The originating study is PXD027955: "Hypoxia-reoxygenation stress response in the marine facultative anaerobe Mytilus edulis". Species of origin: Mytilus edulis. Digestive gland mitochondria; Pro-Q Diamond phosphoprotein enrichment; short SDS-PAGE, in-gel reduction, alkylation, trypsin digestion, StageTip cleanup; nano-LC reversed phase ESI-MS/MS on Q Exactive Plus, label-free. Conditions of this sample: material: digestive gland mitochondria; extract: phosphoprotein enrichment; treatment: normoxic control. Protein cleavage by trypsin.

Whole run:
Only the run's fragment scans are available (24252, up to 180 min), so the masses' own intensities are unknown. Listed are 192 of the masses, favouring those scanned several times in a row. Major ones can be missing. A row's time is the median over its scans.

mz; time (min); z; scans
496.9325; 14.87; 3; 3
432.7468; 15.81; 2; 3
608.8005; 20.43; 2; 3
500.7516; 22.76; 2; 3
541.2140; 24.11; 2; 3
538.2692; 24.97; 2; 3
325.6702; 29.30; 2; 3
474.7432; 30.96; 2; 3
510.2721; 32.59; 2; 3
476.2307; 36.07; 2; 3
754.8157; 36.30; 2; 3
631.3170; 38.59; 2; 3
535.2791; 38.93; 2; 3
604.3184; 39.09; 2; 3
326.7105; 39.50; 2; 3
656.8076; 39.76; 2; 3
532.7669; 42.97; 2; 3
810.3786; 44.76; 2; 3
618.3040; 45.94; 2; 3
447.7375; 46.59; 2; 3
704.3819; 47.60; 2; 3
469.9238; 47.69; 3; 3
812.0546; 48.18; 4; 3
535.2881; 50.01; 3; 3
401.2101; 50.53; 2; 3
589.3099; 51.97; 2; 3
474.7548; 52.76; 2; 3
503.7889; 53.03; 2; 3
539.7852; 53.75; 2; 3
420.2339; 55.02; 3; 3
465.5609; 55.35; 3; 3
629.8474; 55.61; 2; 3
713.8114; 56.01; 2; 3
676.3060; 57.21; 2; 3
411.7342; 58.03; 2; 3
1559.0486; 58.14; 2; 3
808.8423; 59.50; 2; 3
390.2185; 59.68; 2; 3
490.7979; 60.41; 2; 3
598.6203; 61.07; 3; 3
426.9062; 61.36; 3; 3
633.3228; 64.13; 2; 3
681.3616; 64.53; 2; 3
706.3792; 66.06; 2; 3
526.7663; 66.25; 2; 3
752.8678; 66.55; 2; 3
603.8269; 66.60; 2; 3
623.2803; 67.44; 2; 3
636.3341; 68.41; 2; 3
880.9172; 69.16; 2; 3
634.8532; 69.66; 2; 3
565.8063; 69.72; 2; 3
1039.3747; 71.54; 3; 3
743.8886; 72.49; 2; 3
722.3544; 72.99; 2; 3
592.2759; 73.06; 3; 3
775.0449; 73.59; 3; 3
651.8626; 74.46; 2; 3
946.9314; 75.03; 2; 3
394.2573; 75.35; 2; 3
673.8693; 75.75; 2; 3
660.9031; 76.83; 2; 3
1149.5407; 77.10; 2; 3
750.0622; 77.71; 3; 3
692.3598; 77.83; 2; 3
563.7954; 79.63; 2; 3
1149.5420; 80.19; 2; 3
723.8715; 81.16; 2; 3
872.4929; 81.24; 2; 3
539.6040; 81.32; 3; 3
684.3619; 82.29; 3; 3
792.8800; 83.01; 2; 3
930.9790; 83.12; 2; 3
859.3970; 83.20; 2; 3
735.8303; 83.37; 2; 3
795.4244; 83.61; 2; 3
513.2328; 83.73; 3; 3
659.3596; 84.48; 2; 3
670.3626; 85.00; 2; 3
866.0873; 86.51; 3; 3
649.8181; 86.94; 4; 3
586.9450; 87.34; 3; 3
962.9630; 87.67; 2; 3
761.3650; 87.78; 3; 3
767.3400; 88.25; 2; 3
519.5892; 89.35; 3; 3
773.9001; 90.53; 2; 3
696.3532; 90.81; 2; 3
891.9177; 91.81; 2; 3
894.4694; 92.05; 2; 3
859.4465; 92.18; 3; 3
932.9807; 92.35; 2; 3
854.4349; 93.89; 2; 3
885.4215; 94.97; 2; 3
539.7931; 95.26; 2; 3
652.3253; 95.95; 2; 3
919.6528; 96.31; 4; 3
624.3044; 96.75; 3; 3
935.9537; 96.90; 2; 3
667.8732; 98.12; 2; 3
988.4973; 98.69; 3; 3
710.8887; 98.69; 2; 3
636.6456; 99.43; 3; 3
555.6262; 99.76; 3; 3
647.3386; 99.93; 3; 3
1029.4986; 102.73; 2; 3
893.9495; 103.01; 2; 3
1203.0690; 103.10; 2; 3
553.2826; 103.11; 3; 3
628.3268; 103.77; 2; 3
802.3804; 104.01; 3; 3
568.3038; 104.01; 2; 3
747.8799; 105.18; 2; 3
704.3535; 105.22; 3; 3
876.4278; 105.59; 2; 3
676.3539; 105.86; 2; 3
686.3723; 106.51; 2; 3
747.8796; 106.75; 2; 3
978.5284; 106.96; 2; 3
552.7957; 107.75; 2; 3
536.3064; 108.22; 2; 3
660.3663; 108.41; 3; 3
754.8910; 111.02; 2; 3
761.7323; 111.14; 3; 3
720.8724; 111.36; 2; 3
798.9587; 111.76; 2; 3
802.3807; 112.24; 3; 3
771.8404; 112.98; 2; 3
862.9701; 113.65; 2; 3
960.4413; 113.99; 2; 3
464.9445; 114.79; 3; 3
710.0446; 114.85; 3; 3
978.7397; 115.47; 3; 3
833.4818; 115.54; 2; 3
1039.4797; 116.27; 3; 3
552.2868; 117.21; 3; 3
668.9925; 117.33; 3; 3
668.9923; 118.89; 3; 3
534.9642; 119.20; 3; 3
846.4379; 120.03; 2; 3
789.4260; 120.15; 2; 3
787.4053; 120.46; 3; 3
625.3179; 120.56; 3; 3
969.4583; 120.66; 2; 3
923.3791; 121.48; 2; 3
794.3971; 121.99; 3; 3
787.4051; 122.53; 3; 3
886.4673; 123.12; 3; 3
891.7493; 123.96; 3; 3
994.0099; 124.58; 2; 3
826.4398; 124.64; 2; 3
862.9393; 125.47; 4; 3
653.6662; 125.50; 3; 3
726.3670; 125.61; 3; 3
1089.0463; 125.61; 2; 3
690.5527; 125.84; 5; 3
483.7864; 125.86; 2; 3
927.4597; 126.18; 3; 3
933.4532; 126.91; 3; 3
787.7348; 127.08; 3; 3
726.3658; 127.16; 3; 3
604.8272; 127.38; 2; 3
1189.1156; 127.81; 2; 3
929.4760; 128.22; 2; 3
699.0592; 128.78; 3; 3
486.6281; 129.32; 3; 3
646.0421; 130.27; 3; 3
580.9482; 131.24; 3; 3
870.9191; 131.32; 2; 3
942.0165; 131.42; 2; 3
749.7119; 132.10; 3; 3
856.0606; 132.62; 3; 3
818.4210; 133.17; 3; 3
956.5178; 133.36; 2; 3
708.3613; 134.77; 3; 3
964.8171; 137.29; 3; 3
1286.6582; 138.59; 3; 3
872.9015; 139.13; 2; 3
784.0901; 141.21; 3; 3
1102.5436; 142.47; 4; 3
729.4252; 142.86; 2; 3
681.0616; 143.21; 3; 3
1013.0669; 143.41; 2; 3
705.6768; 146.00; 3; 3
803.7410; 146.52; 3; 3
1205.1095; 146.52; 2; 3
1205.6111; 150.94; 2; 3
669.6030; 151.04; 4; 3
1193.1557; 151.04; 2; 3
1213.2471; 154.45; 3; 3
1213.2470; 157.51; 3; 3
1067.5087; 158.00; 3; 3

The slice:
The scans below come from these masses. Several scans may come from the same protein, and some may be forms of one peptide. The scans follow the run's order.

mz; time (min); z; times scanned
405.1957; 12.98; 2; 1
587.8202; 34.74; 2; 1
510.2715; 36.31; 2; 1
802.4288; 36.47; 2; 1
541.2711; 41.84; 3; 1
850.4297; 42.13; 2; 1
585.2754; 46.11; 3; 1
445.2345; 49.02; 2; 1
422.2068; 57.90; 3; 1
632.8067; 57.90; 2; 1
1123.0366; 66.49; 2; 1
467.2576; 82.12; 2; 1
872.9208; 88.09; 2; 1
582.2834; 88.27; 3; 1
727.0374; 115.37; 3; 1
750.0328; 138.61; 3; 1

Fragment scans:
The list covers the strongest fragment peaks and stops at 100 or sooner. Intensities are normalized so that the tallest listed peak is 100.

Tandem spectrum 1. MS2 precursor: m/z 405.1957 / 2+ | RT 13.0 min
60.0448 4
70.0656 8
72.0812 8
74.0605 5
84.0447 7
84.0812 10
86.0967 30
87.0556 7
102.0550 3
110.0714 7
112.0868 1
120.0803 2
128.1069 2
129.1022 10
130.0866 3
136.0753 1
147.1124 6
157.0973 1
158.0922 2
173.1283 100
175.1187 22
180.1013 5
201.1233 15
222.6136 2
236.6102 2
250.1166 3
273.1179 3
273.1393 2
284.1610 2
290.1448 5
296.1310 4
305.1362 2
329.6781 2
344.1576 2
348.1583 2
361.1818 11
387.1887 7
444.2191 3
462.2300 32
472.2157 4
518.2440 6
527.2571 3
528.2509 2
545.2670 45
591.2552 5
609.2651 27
Fragment assignments: y1 +R at 175.1187 | y2 +D at 290.1448 | y3 +A at 361.1818 | y4 +T at 462.2300 | y5 +M(+15.99) at 609.2651 | y5^2 at 305.1362 | b2 +SL at 201.1233 | b3 +M(+15.99) at 348.1583 | y1-17 at 158.0922 | y2-17 at 273.1179 | y3-17 at 344.1576 | y4-18 at 444.2191 | y4-18^2 at 222.6136 | y5-64 at 545.2670 | y5-18 at 591.2552 | y5-64^2 at 273.1393 | y5-18^2 at 296.1310 | b3-64 at 284.1610 | a1 at 60.0448 | a2 at 173.1283 | T immonium at 74.0605 | L/I immonium at 86.0967 | R-17 immonium at 112.0868
Candidate sequences:
* SLM(+15.99)TADR (0.99)
Protein: TOM70 (MEDL_47691, A0A8S3TN41)

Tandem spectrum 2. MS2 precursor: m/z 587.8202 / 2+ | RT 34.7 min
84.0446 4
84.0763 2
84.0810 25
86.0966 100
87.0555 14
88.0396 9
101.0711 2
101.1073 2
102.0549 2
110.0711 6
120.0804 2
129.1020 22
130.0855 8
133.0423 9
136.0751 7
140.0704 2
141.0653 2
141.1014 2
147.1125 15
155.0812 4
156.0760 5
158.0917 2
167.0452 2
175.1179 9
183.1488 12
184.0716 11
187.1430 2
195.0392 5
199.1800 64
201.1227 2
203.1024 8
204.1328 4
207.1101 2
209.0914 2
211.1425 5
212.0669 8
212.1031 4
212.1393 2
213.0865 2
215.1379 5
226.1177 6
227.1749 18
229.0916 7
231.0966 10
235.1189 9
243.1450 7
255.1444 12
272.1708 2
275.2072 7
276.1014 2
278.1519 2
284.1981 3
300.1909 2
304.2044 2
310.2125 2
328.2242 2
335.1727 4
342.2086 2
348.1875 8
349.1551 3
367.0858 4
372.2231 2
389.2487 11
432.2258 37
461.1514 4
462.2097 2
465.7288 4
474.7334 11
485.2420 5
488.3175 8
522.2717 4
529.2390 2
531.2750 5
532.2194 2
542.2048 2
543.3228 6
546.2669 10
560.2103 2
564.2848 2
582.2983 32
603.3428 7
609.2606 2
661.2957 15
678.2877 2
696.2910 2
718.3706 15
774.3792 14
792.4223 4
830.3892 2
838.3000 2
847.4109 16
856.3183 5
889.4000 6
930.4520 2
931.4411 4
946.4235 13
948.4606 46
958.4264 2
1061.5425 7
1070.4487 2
Fragment assignments: y1 +K at 147.1125 | y2 +K at 275.2072 | y3 +N at 389.2487 | y4 +V at 488.3175 | y5 +D at 603.3428 | y6 +D at 718.3706 | y7 +E at 847.4109 | y8 +T at 948.4606 | y8^2 at 474.7334 | y9 +L at 1061.5425 | y9^2 at 531.2750 | b2 +LL at 227.1749 | b3 +T at 328.2242 | y1-18 at 129.1020 | y1-17 at 130.0855 | y3-17 at 372.2231 | y7-17 at 830.3892 | y8-18 at 930.4520 | y8-17 at 931.4411 | y8-18^2 at 465.7288 | y9-18^2 at 522.2717 | b3-18 at 310.2125 | a2 at 199.1800 | int(LT-28) at 187.1430 | int(TE-28) at 203.1024 | int(TE-18) at 213.0865 | int(LT) at 215.1379 | int(TE) at 231.0966 | int(NK) at 243.1450 | int(TEDD) at 461.1514 | E-18 immonium at 84.0446 | K-17 immonium at 84.0810 | L/I immonium at 86.0966 | N immonium at 87.0555 | D immonium at 88.0396 | K immonium at 101.1073 | E immonium at 102.0549
Candidate sequences:
* LLTEDDVNKK (0.99)
Protein: TOM70 (MEDL_47691, A0A8S3TN41)

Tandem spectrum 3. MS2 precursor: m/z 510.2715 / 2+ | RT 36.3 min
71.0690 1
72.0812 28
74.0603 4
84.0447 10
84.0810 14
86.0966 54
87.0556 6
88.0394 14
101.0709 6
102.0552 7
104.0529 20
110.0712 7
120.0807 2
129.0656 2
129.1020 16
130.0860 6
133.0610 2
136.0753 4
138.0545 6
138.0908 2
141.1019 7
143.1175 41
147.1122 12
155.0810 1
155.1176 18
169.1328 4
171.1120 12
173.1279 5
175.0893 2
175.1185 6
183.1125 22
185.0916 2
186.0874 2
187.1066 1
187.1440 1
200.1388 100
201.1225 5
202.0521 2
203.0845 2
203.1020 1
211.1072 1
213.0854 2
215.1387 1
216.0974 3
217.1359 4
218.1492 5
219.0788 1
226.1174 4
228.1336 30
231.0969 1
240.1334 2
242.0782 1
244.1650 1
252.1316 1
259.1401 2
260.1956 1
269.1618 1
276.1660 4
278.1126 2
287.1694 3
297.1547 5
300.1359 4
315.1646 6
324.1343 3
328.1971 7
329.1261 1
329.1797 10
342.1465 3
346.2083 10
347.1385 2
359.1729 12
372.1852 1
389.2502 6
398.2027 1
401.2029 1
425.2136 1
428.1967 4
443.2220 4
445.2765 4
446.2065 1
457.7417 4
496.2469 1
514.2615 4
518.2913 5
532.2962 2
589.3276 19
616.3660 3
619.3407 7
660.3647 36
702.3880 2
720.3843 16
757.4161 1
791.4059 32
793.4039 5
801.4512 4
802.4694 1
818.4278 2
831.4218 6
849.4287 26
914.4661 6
Fragment assignments: y1 +R at 175.1185 | y2 +T at 276.1660 | y3 +L at 389.2502 | y4 +E at 518.2913 | y5 +T at 619.3407 | y6 +T at 720.3843 | y7 +E at 849.4287 | y7^2 at 425.2136 | b2 +AV at 171.1120 | b4 +ET at 401.2029 | y2-17 at 259.1401 | y7-18 at 831.4218 | a2 at 143.1175 | V immonium at 72.0812 | T immonium at 74.0603 | E-18 immonium at 84.0447 | L/I immonium at 86.0966 | E immonium at 102.0552
Candidate sequences:
* AVETTELTR (0.98)
Protein: Ubiquitin carboxyl-terminal hydrolase (MEDL_15485, A0A8S3R1I7)
Looks chimeric with: NLMAGSVQAK/2 at m/z 509.77, with y1 at 147.1122 | y2 at 218.1492 | b2 at 228.1336 | y3 at 346.2083 | b3 at 359.1729 | y4 at 445.2765 | y6 at 589.3276 | y7 at 660.3647 | y8 at 791.4059

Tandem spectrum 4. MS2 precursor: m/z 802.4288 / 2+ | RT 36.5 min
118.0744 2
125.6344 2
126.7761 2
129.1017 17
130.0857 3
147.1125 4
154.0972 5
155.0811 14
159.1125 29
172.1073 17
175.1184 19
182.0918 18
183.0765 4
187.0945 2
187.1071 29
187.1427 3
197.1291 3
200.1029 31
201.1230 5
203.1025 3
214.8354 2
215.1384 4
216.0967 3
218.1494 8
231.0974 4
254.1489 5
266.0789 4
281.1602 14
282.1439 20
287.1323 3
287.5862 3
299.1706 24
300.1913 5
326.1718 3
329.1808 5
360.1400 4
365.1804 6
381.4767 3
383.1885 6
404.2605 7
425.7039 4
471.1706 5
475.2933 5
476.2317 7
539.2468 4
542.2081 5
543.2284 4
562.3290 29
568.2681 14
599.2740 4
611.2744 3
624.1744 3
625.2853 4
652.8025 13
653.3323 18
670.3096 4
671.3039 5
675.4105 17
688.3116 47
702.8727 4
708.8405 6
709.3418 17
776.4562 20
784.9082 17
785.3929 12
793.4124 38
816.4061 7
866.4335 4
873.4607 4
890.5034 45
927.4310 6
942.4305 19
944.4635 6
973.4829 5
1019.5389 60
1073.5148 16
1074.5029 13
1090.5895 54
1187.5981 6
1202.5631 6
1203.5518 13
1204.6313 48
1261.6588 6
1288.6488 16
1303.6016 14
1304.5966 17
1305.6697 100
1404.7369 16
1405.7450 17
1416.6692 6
Fragment assignments: y1 +R at 175.1184 | y3 +TK at 404.2605 | y4 +A at 475.2933 | y5 +S at 562.3290 | y6 +L at 675.4105 | y7 +T at 776.4562 | y8 +N at 890.5034 | y9 +E at 1019.5389 | y10 +A at 1090.5895 | y11 +N at 1204.6313 | y12 +T at 1305.6697 | y12^2 at 653.3323 | y13 +V at 1404.7369 | y13^2 at 702.8727 | b2 +QA at 200.1029 | b3 +V at 299.1706 | y11-17 at 1187.5981 | y12-17 at 1288.6488 | b2-18 at 182.0918 | b2-17 at 183.0765 | b3-18 at 281.1602 | b3-17 at 282.1439 | b4-17 at 383.1885 | b6-17 at 568.2681 | a2 at 172.1073 | parent-18^2 at 793.4124 | int(TL-28) at 187.1427 | int(TL-18) at 197.1291 | int(VT) at 201.1230 | int(TL) at 215.1384 | int(TN) at 216.0967 | int(TNA) at 287.1323 | int(NTL) at 329.1808 | y13 iso1 at 1405.7450
Candidate sequences:
* QAVTNAENTLSATKR (0.90)
Protein: DnaK (MEDL_37204, A0A8S3T4L3)

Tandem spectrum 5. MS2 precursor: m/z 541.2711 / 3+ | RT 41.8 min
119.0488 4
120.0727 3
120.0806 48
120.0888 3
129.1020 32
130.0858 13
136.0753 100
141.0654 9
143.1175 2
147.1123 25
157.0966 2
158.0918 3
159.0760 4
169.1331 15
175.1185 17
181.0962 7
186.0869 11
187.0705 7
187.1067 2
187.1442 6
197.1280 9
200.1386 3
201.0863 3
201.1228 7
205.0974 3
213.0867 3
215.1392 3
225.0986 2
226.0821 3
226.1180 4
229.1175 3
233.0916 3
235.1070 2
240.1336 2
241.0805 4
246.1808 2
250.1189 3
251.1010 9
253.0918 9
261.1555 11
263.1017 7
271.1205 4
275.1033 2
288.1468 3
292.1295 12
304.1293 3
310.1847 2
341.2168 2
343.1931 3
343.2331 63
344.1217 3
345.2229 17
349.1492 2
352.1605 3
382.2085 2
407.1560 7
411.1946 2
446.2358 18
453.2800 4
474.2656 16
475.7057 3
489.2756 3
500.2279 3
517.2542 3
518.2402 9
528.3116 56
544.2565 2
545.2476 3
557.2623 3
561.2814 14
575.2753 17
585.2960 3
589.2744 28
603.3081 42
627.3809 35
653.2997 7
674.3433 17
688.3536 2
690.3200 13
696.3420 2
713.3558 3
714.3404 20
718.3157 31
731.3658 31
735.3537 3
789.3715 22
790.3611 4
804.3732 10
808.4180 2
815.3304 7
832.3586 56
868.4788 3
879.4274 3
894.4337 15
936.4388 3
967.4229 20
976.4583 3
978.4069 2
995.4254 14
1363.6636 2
Fragment assignments: y1 +K at 147.1123 | y2 +V at 246.1808 | y3 +P at 343.2331 | y5 +GQ at 528.3116 | y6 +V at 627.3809 | y11^2 at 603.3081 | b2 +MR at 288.1468 | b4 +ET at 518.2402 | b5 +A at 589.2744 | b6 +E at 718.3157 | b7 +N at 832.3586 | b8 +Y at 995.4254 | y1-18 at 129.1020 | y1-17 at 130.0858 | y4-18 at 453.2800 | b2-17 at 271.1205 | b4-18 at 500.2279 | b7-17 at 815.3304 | a5 at 561.2814 | a6 at 690.3200 | a8 at 967.4229 | int(VG) at 157.0966 | int(GQ-28) at 158.0918 | int(PV-28) at 169.1331 | int(GQ) at 186.0869 | int(PV) at 197.1280 | int(AE) at 201.0863 | int(QP) at 226.1180 | int(VGQP) at 382.2085 | Y immonium at 136.0753
Candidate sequences:
* MRETAENYVGQPVK (0.99)
Protein: DnaK (MEDL_37204, A0A8S3T4L3)
Looks chimeric with: SGFDVEGQNK/2 at m/z 540.75, with y2 at 261.1555 | b3 at 292.1295 | b4 at 407.1560 | y4 at 446.2358 | y5 at 575.2753 | y6 at 674.3433 | y7 at 789.3715 | y8 at 936.4388

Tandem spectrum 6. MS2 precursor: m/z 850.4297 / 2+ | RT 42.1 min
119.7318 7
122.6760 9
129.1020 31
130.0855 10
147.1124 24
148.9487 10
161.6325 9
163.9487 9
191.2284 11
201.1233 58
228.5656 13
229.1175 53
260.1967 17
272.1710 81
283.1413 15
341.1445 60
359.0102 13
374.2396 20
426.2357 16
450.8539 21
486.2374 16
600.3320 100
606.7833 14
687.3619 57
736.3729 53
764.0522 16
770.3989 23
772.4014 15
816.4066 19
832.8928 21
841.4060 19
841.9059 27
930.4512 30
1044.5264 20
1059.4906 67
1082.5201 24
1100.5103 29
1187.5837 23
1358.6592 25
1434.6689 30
Fragment assignments: y1 +K at 147.1124 | y2 +I at 260.1967 | y3 +N at 374.2396 | y5 +PE at 600.3320 | y6 +S at 687.3619 | y7 +E at 816.4066 | y8 +N at 930.4512 | y9 +E at 1059.4906 | y10 +K at 1187.5837 | y12 +GN at 1358.6592 | y13^2 +L at 736.3729 | b2 +EV at 229.1175 | b7 at 770.3989 | b10 +NES at 1100.5103 | y1-18 at 129.1020 | y1-17 at 130.0855 | b10-18 at 1082.5201 | a2 at 201.1233 | parent-17^2 at 841.9059 | int(PEN) at 341.1445
Candidate sequences:
* EVLGNKENESPENIK (0.99)
Protein: DnaK (MEDL_37204, A0A8S3T4L3)

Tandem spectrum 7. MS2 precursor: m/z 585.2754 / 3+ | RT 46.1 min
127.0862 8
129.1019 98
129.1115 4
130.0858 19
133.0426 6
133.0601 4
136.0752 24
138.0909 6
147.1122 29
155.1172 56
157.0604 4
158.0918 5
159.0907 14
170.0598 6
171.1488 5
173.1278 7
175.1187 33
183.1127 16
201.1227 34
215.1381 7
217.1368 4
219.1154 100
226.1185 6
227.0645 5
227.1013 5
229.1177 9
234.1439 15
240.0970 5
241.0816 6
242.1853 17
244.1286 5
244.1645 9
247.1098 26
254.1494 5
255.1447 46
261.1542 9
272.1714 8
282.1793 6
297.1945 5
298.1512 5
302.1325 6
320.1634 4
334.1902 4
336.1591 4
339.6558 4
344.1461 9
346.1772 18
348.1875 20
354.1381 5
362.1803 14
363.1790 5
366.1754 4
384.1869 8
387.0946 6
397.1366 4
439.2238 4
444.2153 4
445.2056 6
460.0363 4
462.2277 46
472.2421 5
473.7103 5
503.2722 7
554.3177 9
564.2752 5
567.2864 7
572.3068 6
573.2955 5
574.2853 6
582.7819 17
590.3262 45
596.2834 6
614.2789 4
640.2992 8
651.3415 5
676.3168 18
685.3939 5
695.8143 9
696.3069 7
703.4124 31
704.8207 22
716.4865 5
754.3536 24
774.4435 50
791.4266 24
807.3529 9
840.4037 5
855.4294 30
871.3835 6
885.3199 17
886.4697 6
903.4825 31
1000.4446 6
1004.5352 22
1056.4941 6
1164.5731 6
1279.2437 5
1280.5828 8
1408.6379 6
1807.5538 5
Fragment assignments: y1 +K at 147.1122 | y2 +S at 234.1439 | y3 +N at 348.1875 | y4 +N at 462.2277 | y5 +K at 590.3262 | y6 +L at 703.4124 | y7 +A at 774.4435 | y8 +E at 903.4825 | y9 +T at 1004.5352 | y10 +C(+57.02) at 1164.5731 | y10^2 at 582.7819 | y11^2 +D at 640.2992 | y12 +E at 1408.6379 | y12^2 at 704.8207 | y13^2 +V at 754.3536 | b2 +M(+15.99)V at 247.1098 | b3 +V at 346.1772 | y1-18 at 129.1019 | y1-17 at 130.0858 | y4-18 at 444.2153 | y4-17 at 445.2056 | y5-18 at 572.3068 | y5-17 at 573.2955 | y6-18 at 685.3939 | y8-17 at 886.4697 | y12-18^2 at 695.8143 | y12-17^2 at 696.3069 | b2-64 at 183.1127 | b3-64 at 282.1793 | a2 at 219.1154 | int(VE-28) at 201.1227 | int(VE) at 229.1177 | int(LK) at 242.1853 | int(TEA) at 302.1325 | int(VED) at 344.1461 | C(cam) immonium at 133.0426
Candidate sequences:
* M(+15.99)VVEDC(+57.02)TEALKNNSK (0.99)
Protein: TOM70 (MEDL_47691, A0A8S3TN41)

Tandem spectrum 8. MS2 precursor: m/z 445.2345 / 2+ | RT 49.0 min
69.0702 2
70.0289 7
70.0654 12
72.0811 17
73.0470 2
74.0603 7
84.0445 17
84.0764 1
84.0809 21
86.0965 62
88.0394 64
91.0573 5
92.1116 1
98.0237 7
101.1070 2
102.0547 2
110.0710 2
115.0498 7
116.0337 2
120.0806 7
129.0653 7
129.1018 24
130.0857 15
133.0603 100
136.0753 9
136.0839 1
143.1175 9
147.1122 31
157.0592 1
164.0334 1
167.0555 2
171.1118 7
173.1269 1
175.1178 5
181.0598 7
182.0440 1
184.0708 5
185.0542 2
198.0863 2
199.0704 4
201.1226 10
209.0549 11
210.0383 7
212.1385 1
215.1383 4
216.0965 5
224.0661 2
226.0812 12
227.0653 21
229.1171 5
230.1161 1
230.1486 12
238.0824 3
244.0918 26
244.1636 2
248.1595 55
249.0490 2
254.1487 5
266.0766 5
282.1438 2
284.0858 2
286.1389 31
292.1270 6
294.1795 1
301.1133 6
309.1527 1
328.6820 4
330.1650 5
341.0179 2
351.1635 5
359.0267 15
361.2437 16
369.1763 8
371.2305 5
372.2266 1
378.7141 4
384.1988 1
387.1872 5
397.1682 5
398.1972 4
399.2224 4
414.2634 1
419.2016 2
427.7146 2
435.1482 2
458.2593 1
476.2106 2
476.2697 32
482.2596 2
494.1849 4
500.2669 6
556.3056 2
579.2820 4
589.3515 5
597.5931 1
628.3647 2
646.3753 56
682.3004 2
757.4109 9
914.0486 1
Fragment assignments: y1 +K at 147.1122 | y2 +T at 248.1595 | y3 +I at 361.2437 | y4 +D at 476.2697 | y5 +I at 589.3515 | y6 +G at 646.3753 | b2 +DQ at 244.0918 | b3 +G at 301.1133 | y1-18 at 129.1018 | y1-17 at 130.0857 | y2-18 at 230.1486 | y4-18 at 458.2593 | y6-18 at 628.3647 | y7-17 at 757.4109 | y7-18^2 at 378.7141 | b2-18 at 226.0812 | b2-17 at 227.0653 | b3-17 at 284.0858 | b4-17 at 397.1682 | a1 at 88.0394 | a2 at 216.0965 | int(GI-28) at 143.1175 | int(GI) at 171.1118 | int(ID-28) at 201.1226 | int(IT) at 215.1383 | int(ID) at 229.1171 | int(GID) at 286.1389 | int(DIT) at 330.1650 | int(GIDI) at 399.2224 | T immonium at 74.0603 | Q-17 immonium at 84.0445 | K-17 immonium at 84.0809 | L/I immonium at 86.0965 | K immonium at 101.1070
Candidate sequences:
* DQGIDITK (0.99)
Protein: DnaK (MEDL_37204, A0A8S3T4L3)

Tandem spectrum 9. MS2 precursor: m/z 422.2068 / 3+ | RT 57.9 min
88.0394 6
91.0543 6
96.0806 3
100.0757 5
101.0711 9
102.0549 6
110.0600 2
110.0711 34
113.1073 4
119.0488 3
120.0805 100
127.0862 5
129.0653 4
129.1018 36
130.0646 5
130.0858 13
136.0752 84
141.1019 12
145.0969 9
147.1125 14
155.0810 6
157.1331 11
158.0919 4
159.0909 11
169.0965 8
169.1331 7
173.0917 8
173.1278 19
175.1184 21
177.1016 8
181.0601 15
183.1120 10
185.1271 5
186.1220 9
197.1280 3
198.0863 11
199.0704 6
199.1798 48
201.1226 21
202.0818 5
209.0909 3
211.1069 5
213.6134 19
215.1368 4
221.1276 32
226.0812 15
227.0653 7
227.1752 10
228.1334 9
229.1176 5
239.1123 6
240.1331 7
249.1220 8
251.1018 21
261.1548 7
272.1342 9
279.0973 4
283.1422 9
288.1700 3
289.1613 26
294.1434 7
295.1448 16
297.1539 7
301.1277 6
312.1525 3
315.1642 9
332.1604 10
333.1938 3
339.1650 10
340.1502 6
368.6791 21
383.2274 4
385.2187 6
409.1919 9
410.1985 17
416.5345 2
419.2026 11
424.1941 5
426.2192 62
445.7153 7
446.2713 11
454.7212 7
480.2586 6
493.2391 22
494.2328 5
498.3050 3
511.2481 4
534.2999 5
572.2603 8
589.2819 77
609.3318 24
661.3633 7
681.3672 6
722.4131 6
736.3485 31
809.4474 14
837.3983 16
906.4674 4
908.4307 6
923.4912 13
Fragment assignments: y1 +R at 175.1184 | y2 +N at 289.1613 | y3 +H at 426.2192 | y3^2 at 213.6134 | y4 +Y at 589.2819 | y4^2 at 295.1448 | y5 +F at 736.3485 | y5^2 at 368.6791 | y6 +T at 837.3983 | y6^2 at 419.2026 | y7 +A at 908.4307 | y7^2 at 454.7212 | y1-17 at 158.0919 | y2-17 at 272.1342 | y3-17 at 409.1919 | y4-17 at 572.2603 | y7-18^2 at 445.7153 | b2-18 at 226.0812 | b2-17 at 227.0653 | b3-18 at 339.1650 | b3-17 at 340.1502 | b4-18 at 410.1985 | b5-18 at 511.2481 | a1 at 101.0711 | parent-17^3 at 416.5345 | int(AT-28) at 145.0969 | int(AT-18) at 155.0810 | int(LA-28) at 157.1331 | int(AT) at 173.0917 | int(LA) at 185.1271 | int(DL-28) at 201.1226 | int(TF-28) at 221.1276 | int(DL) at 229.1176 | int(TF) at 249.1220 | int(YH) at 301.1277 | D immonium at 88.0394 | H immonium at 110.0711 | F immonium at 120.0805 | Y immonium at 136.0752
Candidate sequences:
* QDLATFYHNR (0.99)
Protein: TOM70 (MEDL_47691, A0A8S3TN41)

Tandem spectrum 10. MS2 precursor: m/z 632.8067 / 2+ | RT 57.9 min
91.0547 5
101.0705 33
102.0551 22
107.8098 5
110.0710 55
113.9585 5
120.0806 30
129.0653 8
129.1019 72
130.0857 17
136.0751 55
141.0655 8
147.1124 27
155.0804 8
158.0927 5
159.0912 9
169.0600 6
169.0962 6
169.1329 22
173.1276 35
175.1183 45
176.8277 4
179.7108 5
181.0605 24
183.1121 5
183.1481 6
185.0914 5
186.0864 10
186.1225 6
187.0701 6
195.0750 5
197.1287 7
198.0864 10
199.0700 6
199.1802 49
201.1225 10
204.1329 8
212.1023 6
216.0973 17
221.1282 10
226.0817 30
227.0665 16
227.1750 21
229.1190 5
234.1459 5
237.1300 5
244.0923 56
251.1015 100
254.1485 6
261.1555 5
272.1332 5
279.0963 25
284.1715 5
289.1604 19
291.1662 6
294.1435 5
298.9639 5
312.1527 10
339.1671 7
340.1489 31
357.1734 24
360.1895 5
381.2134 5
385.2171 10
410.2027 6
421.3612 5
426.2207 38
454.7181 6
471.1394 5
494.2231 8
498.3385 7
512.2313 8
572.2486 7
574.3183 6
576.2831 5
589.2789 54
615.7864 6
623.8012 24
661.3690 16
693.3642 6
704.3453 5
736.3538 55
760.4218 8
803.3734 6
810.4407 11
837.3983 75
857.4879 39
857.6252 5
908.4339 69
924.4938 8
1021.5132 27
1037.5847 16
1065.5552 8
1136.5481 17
Same neutral mass as scan 9, in a different charge state and at about the same time. Recurring here: scan 9's y1, y2, y3, y4, y5, y6, y7 and y7^2.
Fragment assignments: y1 +R at 175.1183 | y2 +N at 289.1604 | y3 +H at 426.2207 | y4 +Y at 589.2789 | y5 +F at 736.3538 | y6 +T at 837.3983 | y7 +A at 908.4339 | y7^2 at 454.7181 | y8 +L at 1021.5132 | y9 +D at 1136.5481 | b2 +QD at 244.0923 | b3 +L at 357.1734 | y1-17 at 158.0927 | y2-17 at 272.1332 | y4-17 at 572.2486 | b2-18 at 226.0817 | b2-17 at 227.0665 | b3-18 at 339.1671 | b3-17 at 340.1489 | b4-18 at 410.2027 | b5-17 at 512.2313 | a1 at 101.0705 | a2 at 216.0973 | parent-18^2 at 623.8012 | int(DL-28) at 201.1225 | int(DL) at 229.1190 | H immonium at 110.0710 | F immonium at 120.0806 | Y immonium at 136.0751
Candidate sequences:
* QDLATFYHNR (0.99)
Protein: TOM70 (MEDL_47691, A0A8S3TN41)

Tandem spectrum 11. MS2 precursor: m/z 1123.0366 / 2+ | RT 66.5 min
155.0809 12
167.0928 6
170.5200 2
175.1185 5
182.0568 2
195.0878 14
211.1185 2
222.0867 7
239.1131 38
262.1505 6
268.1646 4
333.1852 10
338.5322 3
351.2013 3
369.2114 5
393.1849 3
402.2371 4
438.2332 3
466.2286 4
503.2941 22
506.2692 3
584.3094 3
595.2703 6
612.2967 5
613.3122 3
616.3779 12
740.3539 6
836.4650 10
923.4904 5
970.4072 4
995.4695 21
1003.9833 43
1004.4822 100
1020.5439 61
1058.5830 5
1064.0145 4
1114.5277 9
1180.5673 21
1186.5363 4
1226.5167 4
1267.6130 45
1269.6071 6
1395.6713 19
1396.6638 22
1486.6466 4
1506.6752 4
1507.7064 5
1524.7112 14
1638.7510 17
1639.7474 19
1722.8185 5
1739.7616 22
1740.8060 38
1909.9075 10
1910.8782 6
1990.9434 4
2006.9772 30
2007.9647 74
Fragment assignments: y1 +R at 175.1185 | y2 +S at 262.1505 | y3 +A at 333.1852 | y5 +GL at 503.2941 | y6 +I at 616.3779 | y8 +GY at 836.4650 | y9 +S at 923.4904 | y10 +P at 1020.5439 | y11 +C(+57.02) at 1180.5673 | y12 +S at 1267.6130 | y13 +Q at 1395.6713 | y14 +E at 1524.7112 | y15 +N at 1638.7510 | y18 +GIT at 1909.9075 | y19 +P at 2006.9772 | y19^2 at 1003.9833 | b2 +TH at 239.1131 | b4 +PG at 393.1849 | b5 +I at 506.2692 | y14-18 at 1506.6752 | y14-17 at 1507.7064 | y19-17^2 at 995.4695 | y20-17^2 at 1064.0145 | a2 at 211.1185 | parent-17^2 at 1114.5277 | int(PG) at 155.0809 | int(PGI) at 268.1646 | int(PGIT) at 369.2114 | int(PGITNE) at 612.2967 | y19^2 iso1 at 1004.4822 | y13 iso1 at 1396.6638 | y15 iso1 at 1639.7474
Candidate sequences:
* THPGITNEQSC(+57.02)PSGYIGLASR (0.99)
Protein: Uncharacterized protein (MEDL_51380, A0A8S3UDI1)

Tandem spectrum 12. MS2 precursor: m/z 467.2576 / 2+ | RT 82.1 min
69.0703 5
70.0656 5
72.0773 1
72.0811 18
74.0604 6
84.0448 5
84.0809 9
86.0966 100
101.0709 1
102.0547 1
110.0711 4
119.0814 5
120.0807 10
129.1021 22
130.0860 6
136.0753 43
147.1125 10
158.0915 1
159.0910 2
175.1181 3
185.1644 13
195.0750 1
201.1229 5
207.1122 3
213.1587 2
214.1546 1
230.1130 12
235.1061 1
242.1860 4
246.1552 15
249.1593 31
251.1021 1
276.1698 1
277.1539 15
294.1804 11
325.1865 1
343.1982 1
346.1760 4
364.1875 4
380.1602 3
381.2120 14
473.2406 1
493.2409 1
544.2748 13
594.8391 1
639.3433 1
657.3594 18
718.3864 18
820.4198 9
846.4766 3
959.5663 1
Fragment assignments: y1 +K at 147.1125 | y2 +F at 294.1804 | y3 +S at 381.2120 | y4 +Y at 544.2748 | y5 +L at 657.3594 | y6 +Y at 820.4198 | b2 +IY at 277.1539 | y1-18 at 129.1021 | y1-17 at 130.0860 | y2-18 at 276.1698 | y3-17 at 364.1875 | y5-18 at 639.3433 | a2 at 249.1593 | int(SF-28) at 207.1122 | int(SF) at 235.1061 | int(YS) at 251.1021 | K-17 immonium at 84.0809 | L/I immonium at 86.0966 | F immonium at 120.0807 | Y immonium at 136.0753
Candidate sequences:
* IYLYSFK (0.98)
Protein: Uncharacterized protein (MEDL_51380, A0A8S3UDI1)

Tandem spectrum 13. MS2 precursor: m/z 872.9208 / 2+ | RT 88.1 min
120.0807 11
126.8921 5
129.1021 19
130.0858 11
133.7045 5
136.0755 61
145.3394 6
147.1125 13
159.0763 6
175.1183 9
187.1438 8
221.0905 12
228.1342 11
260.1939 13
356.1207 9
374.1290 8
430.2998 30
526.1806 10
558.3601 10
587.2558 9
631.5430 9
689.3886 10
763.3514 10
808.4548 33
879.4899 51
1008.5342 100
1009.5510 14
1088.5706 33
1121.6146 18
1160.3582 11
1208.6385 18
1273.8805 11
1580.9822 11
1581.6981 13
Fragment assignments: y1 +K at 147.1125 | y2 +I at 260.1939 | y4 +GI at 430.2998 | y5 +Q at 558.3601 | y7 +SY at 808.4548 | y8 +A at 879.4899 | y9 +E at 1008.5342 | y10 +I at 1121.6146 | y11 +S at 1208.6385 | b2 +YG at 221.0905 | y1-18 at 129.1021 | y1-17 at 130.0858 | b16-17 at 1581.6981 | int(AS) at 159.0763 | Y immonium at 136.0755
Candidate sequences:
* YGGGSDSIEASYQGIIK (0.99)
Protein: Uncharacterized protein (MEDL_51380, A0A8S3UDI1)

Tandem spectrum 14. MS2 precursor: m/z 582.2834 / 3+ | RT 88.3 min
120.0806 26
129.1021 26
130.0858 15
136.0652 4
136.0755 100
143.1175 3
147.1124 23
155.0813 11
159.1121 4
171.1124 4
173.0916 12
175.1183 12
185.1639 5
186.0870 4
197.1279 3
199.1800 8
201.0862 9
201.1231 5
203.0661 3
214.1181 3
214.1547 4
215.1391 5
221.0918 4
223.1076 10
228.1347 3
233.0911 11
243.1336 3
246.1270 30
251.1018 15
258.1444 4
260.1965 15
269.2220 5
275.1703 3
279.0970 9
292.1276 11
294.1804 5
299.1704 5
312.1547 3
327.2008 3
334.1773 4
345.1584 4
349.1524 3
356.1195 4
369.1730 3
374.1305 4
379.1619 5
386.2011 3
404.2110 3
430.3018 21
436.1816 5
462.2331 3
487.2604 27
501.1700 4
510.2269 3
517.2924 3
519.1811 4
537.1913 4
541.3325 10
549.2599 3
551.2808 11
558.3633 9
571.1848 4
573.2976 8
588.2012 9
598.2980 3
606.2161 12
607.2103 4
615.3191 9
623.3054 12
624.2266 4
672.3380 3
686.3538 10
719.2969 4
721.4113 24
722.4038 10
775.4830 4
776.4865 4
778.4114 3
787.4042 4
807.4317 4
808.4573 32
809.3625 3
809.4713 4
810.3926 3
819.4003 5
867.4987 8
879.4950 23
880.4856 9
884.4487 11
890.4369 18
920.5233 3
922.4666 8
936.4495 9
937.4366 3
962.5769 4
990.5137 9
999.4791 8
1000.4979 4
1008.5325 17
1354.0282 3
The same neutral mass as scan 13, in a different charge state and at about the same time. The peaks in common include scan 13's b2, y1, y2, y4, y5, y7, y8 and y9.
Fragment assignments: y1 +K at 147.1124 | y2 +I at 260.1965 | y4 +GI at 430.3018 | y5 +Q at 558.3633 | y7 +SY at 808.4573 | y8 +A at 879.4950 | y9 +E at 1008.5325 | b2 +YG at 221.0918 | b6 at 537.1913 | b7 +S at 624.2266 | y1-18 at 129.1021 | y1-17 at 130.0858 | y5-17 at 541.3325 | y9-18 at 990.5137 | b6-18 at 519.1811 | b7-18 at 606.2161 | b8-18 at 719.2969 | int(QGI) at 299.1704 | int(YQG) at 349.1524 | int(SYQ) at 379.1619 | int(SYQG) at 436.1816 | int(YQGI) at 462.2331 | Y immonium at 136.0755
Candidate sequences:
* YGGGSDSIEASYQGIIK (0.99)
Protein: Uncharacterized protein (MEDL_51380, A0A8S3UDI1)

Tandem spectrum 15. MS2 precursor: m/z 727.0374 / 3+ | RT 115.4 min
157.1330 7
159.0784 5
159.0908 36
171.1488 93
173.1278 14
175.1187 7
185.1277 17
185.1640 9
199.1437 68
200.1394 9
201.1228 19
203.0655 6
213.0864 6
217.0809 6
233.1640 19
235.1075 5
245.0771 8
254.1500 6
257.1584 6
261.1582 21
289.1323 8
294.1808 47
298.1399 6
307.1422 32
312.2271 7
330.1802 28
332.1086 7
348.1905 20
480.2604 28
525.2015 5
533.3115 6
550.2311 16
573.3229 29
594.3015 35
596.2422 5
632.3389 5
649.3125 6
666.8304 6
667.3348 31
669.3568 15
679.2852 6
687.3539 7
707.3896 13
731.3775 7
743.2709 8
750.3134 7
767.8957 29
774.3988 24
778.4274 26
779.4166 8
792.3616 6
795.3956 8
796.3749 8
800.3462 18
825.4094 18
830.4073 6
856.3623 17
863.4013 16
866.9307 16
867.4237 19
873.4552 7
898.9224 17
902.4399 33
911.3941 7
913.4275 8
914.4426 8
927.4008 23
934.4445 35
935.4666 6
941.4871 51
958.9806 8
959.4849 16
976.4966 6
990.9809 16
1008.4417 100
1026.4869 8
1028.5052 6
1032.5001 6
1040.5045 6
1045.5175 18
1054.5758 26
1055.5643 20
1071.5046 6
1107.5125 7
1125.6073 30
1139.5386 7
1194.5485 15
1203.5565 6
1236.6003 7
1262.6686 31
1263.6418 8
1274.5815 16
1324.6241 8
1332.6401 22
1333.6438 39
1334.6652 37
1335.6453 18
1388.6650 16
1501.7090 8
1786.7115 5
Fragment assignments: y2 +FK at 294.1808 | y3 +W at 480.2604 | y4 +N at 594.3015 | y5 +L at 707.3896 | y6 +A at 778.4274 | y7 +Y at 941.4871 | y8 +L at 1054.5758 | y9 +A at 1125.6073 | y10 +H at 1262.6686 | y13^2 +GSQ at 767.8957 | y14^2 +D at 825.4094 | y15^2 +M(+15.99) at 898.9224 | y16^2 +A at 934.4445 | y17^2 +I at 990.9809 | y18^2 +V at 1040.5045 | b2 +VV at 199.1437 | b3 +I at 312.2271 | y11-17^2 at 687.3539 | y15-64^2 at 866.9307 | y16-64^2 at 902.4399 | y17-64^2 at 958.9806 | b11-18 at 1107.5125 | a2 at 171.1488 | W immonium at 159.0908 | y17-64^2 iso1 at 959.4849
Candidate sequences:
* VVIAM(+15.99)DGSQHALYALNWFK (0.99)
Protein: UspA domain-containing protein (MEDL_14605, A0A8S3R098)
Looks chimeric with: IFSVPDFVGDAC(+57.02)K/2 at m/z 727.85, with b2 at 261.1582 | y2 at 307.1422 | b3 at 348.1905 | y5 at 550.2311 | y8 at 911.3941 | y9 at 1008.4417 | y11 at 1194.5485

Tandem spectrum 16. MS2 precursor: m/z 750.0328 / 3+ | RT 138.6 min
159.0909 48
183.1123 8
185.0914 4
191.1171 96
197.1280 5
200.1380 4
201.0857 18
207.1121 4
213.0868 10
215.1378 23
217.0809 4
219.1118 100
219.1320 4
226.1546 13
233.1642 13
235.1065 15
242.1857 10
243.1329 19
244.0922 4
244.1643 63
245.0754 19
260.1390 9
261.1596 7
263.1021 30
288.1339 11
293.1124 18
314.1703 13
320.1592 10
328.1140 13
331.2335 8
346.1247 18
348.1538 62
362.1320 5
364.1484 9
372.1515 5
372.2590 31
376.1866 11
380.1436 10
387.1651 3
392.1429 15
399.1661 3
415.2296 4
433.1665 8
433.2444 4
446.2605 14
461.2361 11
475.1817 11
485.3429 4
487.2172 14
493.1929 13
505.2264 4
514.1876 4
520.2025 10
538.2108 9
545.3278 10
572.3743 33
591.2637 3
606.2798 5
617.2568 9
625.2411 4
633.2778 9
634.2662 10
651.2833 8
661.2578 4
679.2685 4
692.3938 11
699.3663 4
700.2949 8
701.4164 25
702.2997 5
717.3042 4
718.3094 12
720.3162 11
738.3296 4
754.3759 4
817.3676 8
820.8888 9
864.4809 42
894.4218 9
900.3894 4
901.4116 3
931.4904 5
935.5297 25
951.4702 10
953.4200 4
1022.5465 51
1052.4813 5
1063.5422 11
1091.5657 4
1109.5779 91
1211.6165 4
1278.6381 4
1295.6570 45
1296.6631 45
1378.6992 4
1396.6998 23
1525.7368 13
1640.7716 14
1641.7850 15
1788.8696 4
Fragment assignments: nothing assigned
Candidate sequences: no reliable match

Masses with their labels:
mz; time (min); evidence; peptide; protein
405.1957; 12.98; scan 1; SLM(+15.99)TADR; TOM70 (A0A8S3TN41)
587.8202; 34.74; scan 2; LLTEDDVNKK; TOM70 (A0A8S3TN41)
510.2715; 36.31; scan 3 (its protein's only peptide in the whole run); AVETTELTR; Ubiquitin carboxyl-terminal hydrolase (A0A8S3R1I7) (rests on one peptide)
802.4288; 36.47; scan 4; QAVTNAENTLSATKR; DnaK (A0A8S3T4L3)
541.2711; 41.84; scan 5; MRETAENYVGQPVK; DnaK (A0A8S3T4L3)
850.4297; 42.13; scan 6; EVLGNKENESPENIK; DnaK (A0A8S3T4L3)
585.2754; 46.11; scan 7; M(+15.99)VVEDC(+57.02)TEALKNNSK; TOM70 (A0A8S3TN41)
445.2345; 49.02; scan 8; DQGIDITK; DnaK (A0A8S3T4L3)
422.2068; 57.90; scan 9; QDLATFYHNR; TOM70 (A0A8S3TN41)
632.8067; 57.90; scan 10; QDLATFYHNR; TOM70 (A0A8S3TN41)
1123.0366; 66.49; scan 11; THPGITNEQSC(+57.02)PSGYIGLASR; Uncharacterized protein (A0A8S3UDI1)
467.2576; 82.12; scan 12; IYLYSFK; Uncharacterized protein (A0A8S3UDI1)
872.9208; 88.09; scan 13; YGGGSDSIEASYQGIIK; Uncharacterized protein (A0A8S3UDI1)
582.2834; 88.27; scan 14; YGGGSDSIEASYQGIIK; Uncharacterized protein (A0A8S3UDI1)
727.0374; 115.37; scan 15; VVIAM(+15.99)DGSQHALYALNWFK; UspA domain-containing protein (A0A8S3R098)
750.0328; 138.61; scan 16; unknown; -

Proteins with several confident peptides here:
- Scans 1, 2, 7, 9 and 10: 4 peptides of TOM70 (MEDL_47691, A0A8S3TN41). These scans cover residues 71-80, 92-106, 145-151 and 273-282 of its 445 residues.
- Scans 4, 5, 6 and 8: 4 peptides of DnaK (MEDL_37204, A0A8S3T4L3). These scans cover residues 106-120, 172-185, 291-298 and 620-634 of its 697 residues.
- Scans 11, 12, 13 and 14: 3 peptides of Uncharacterized protein (MEDL_51380, A0A8S3UDI1). These scans cover residues 250-266, 855-861 and 965-985 of its 1690 residues.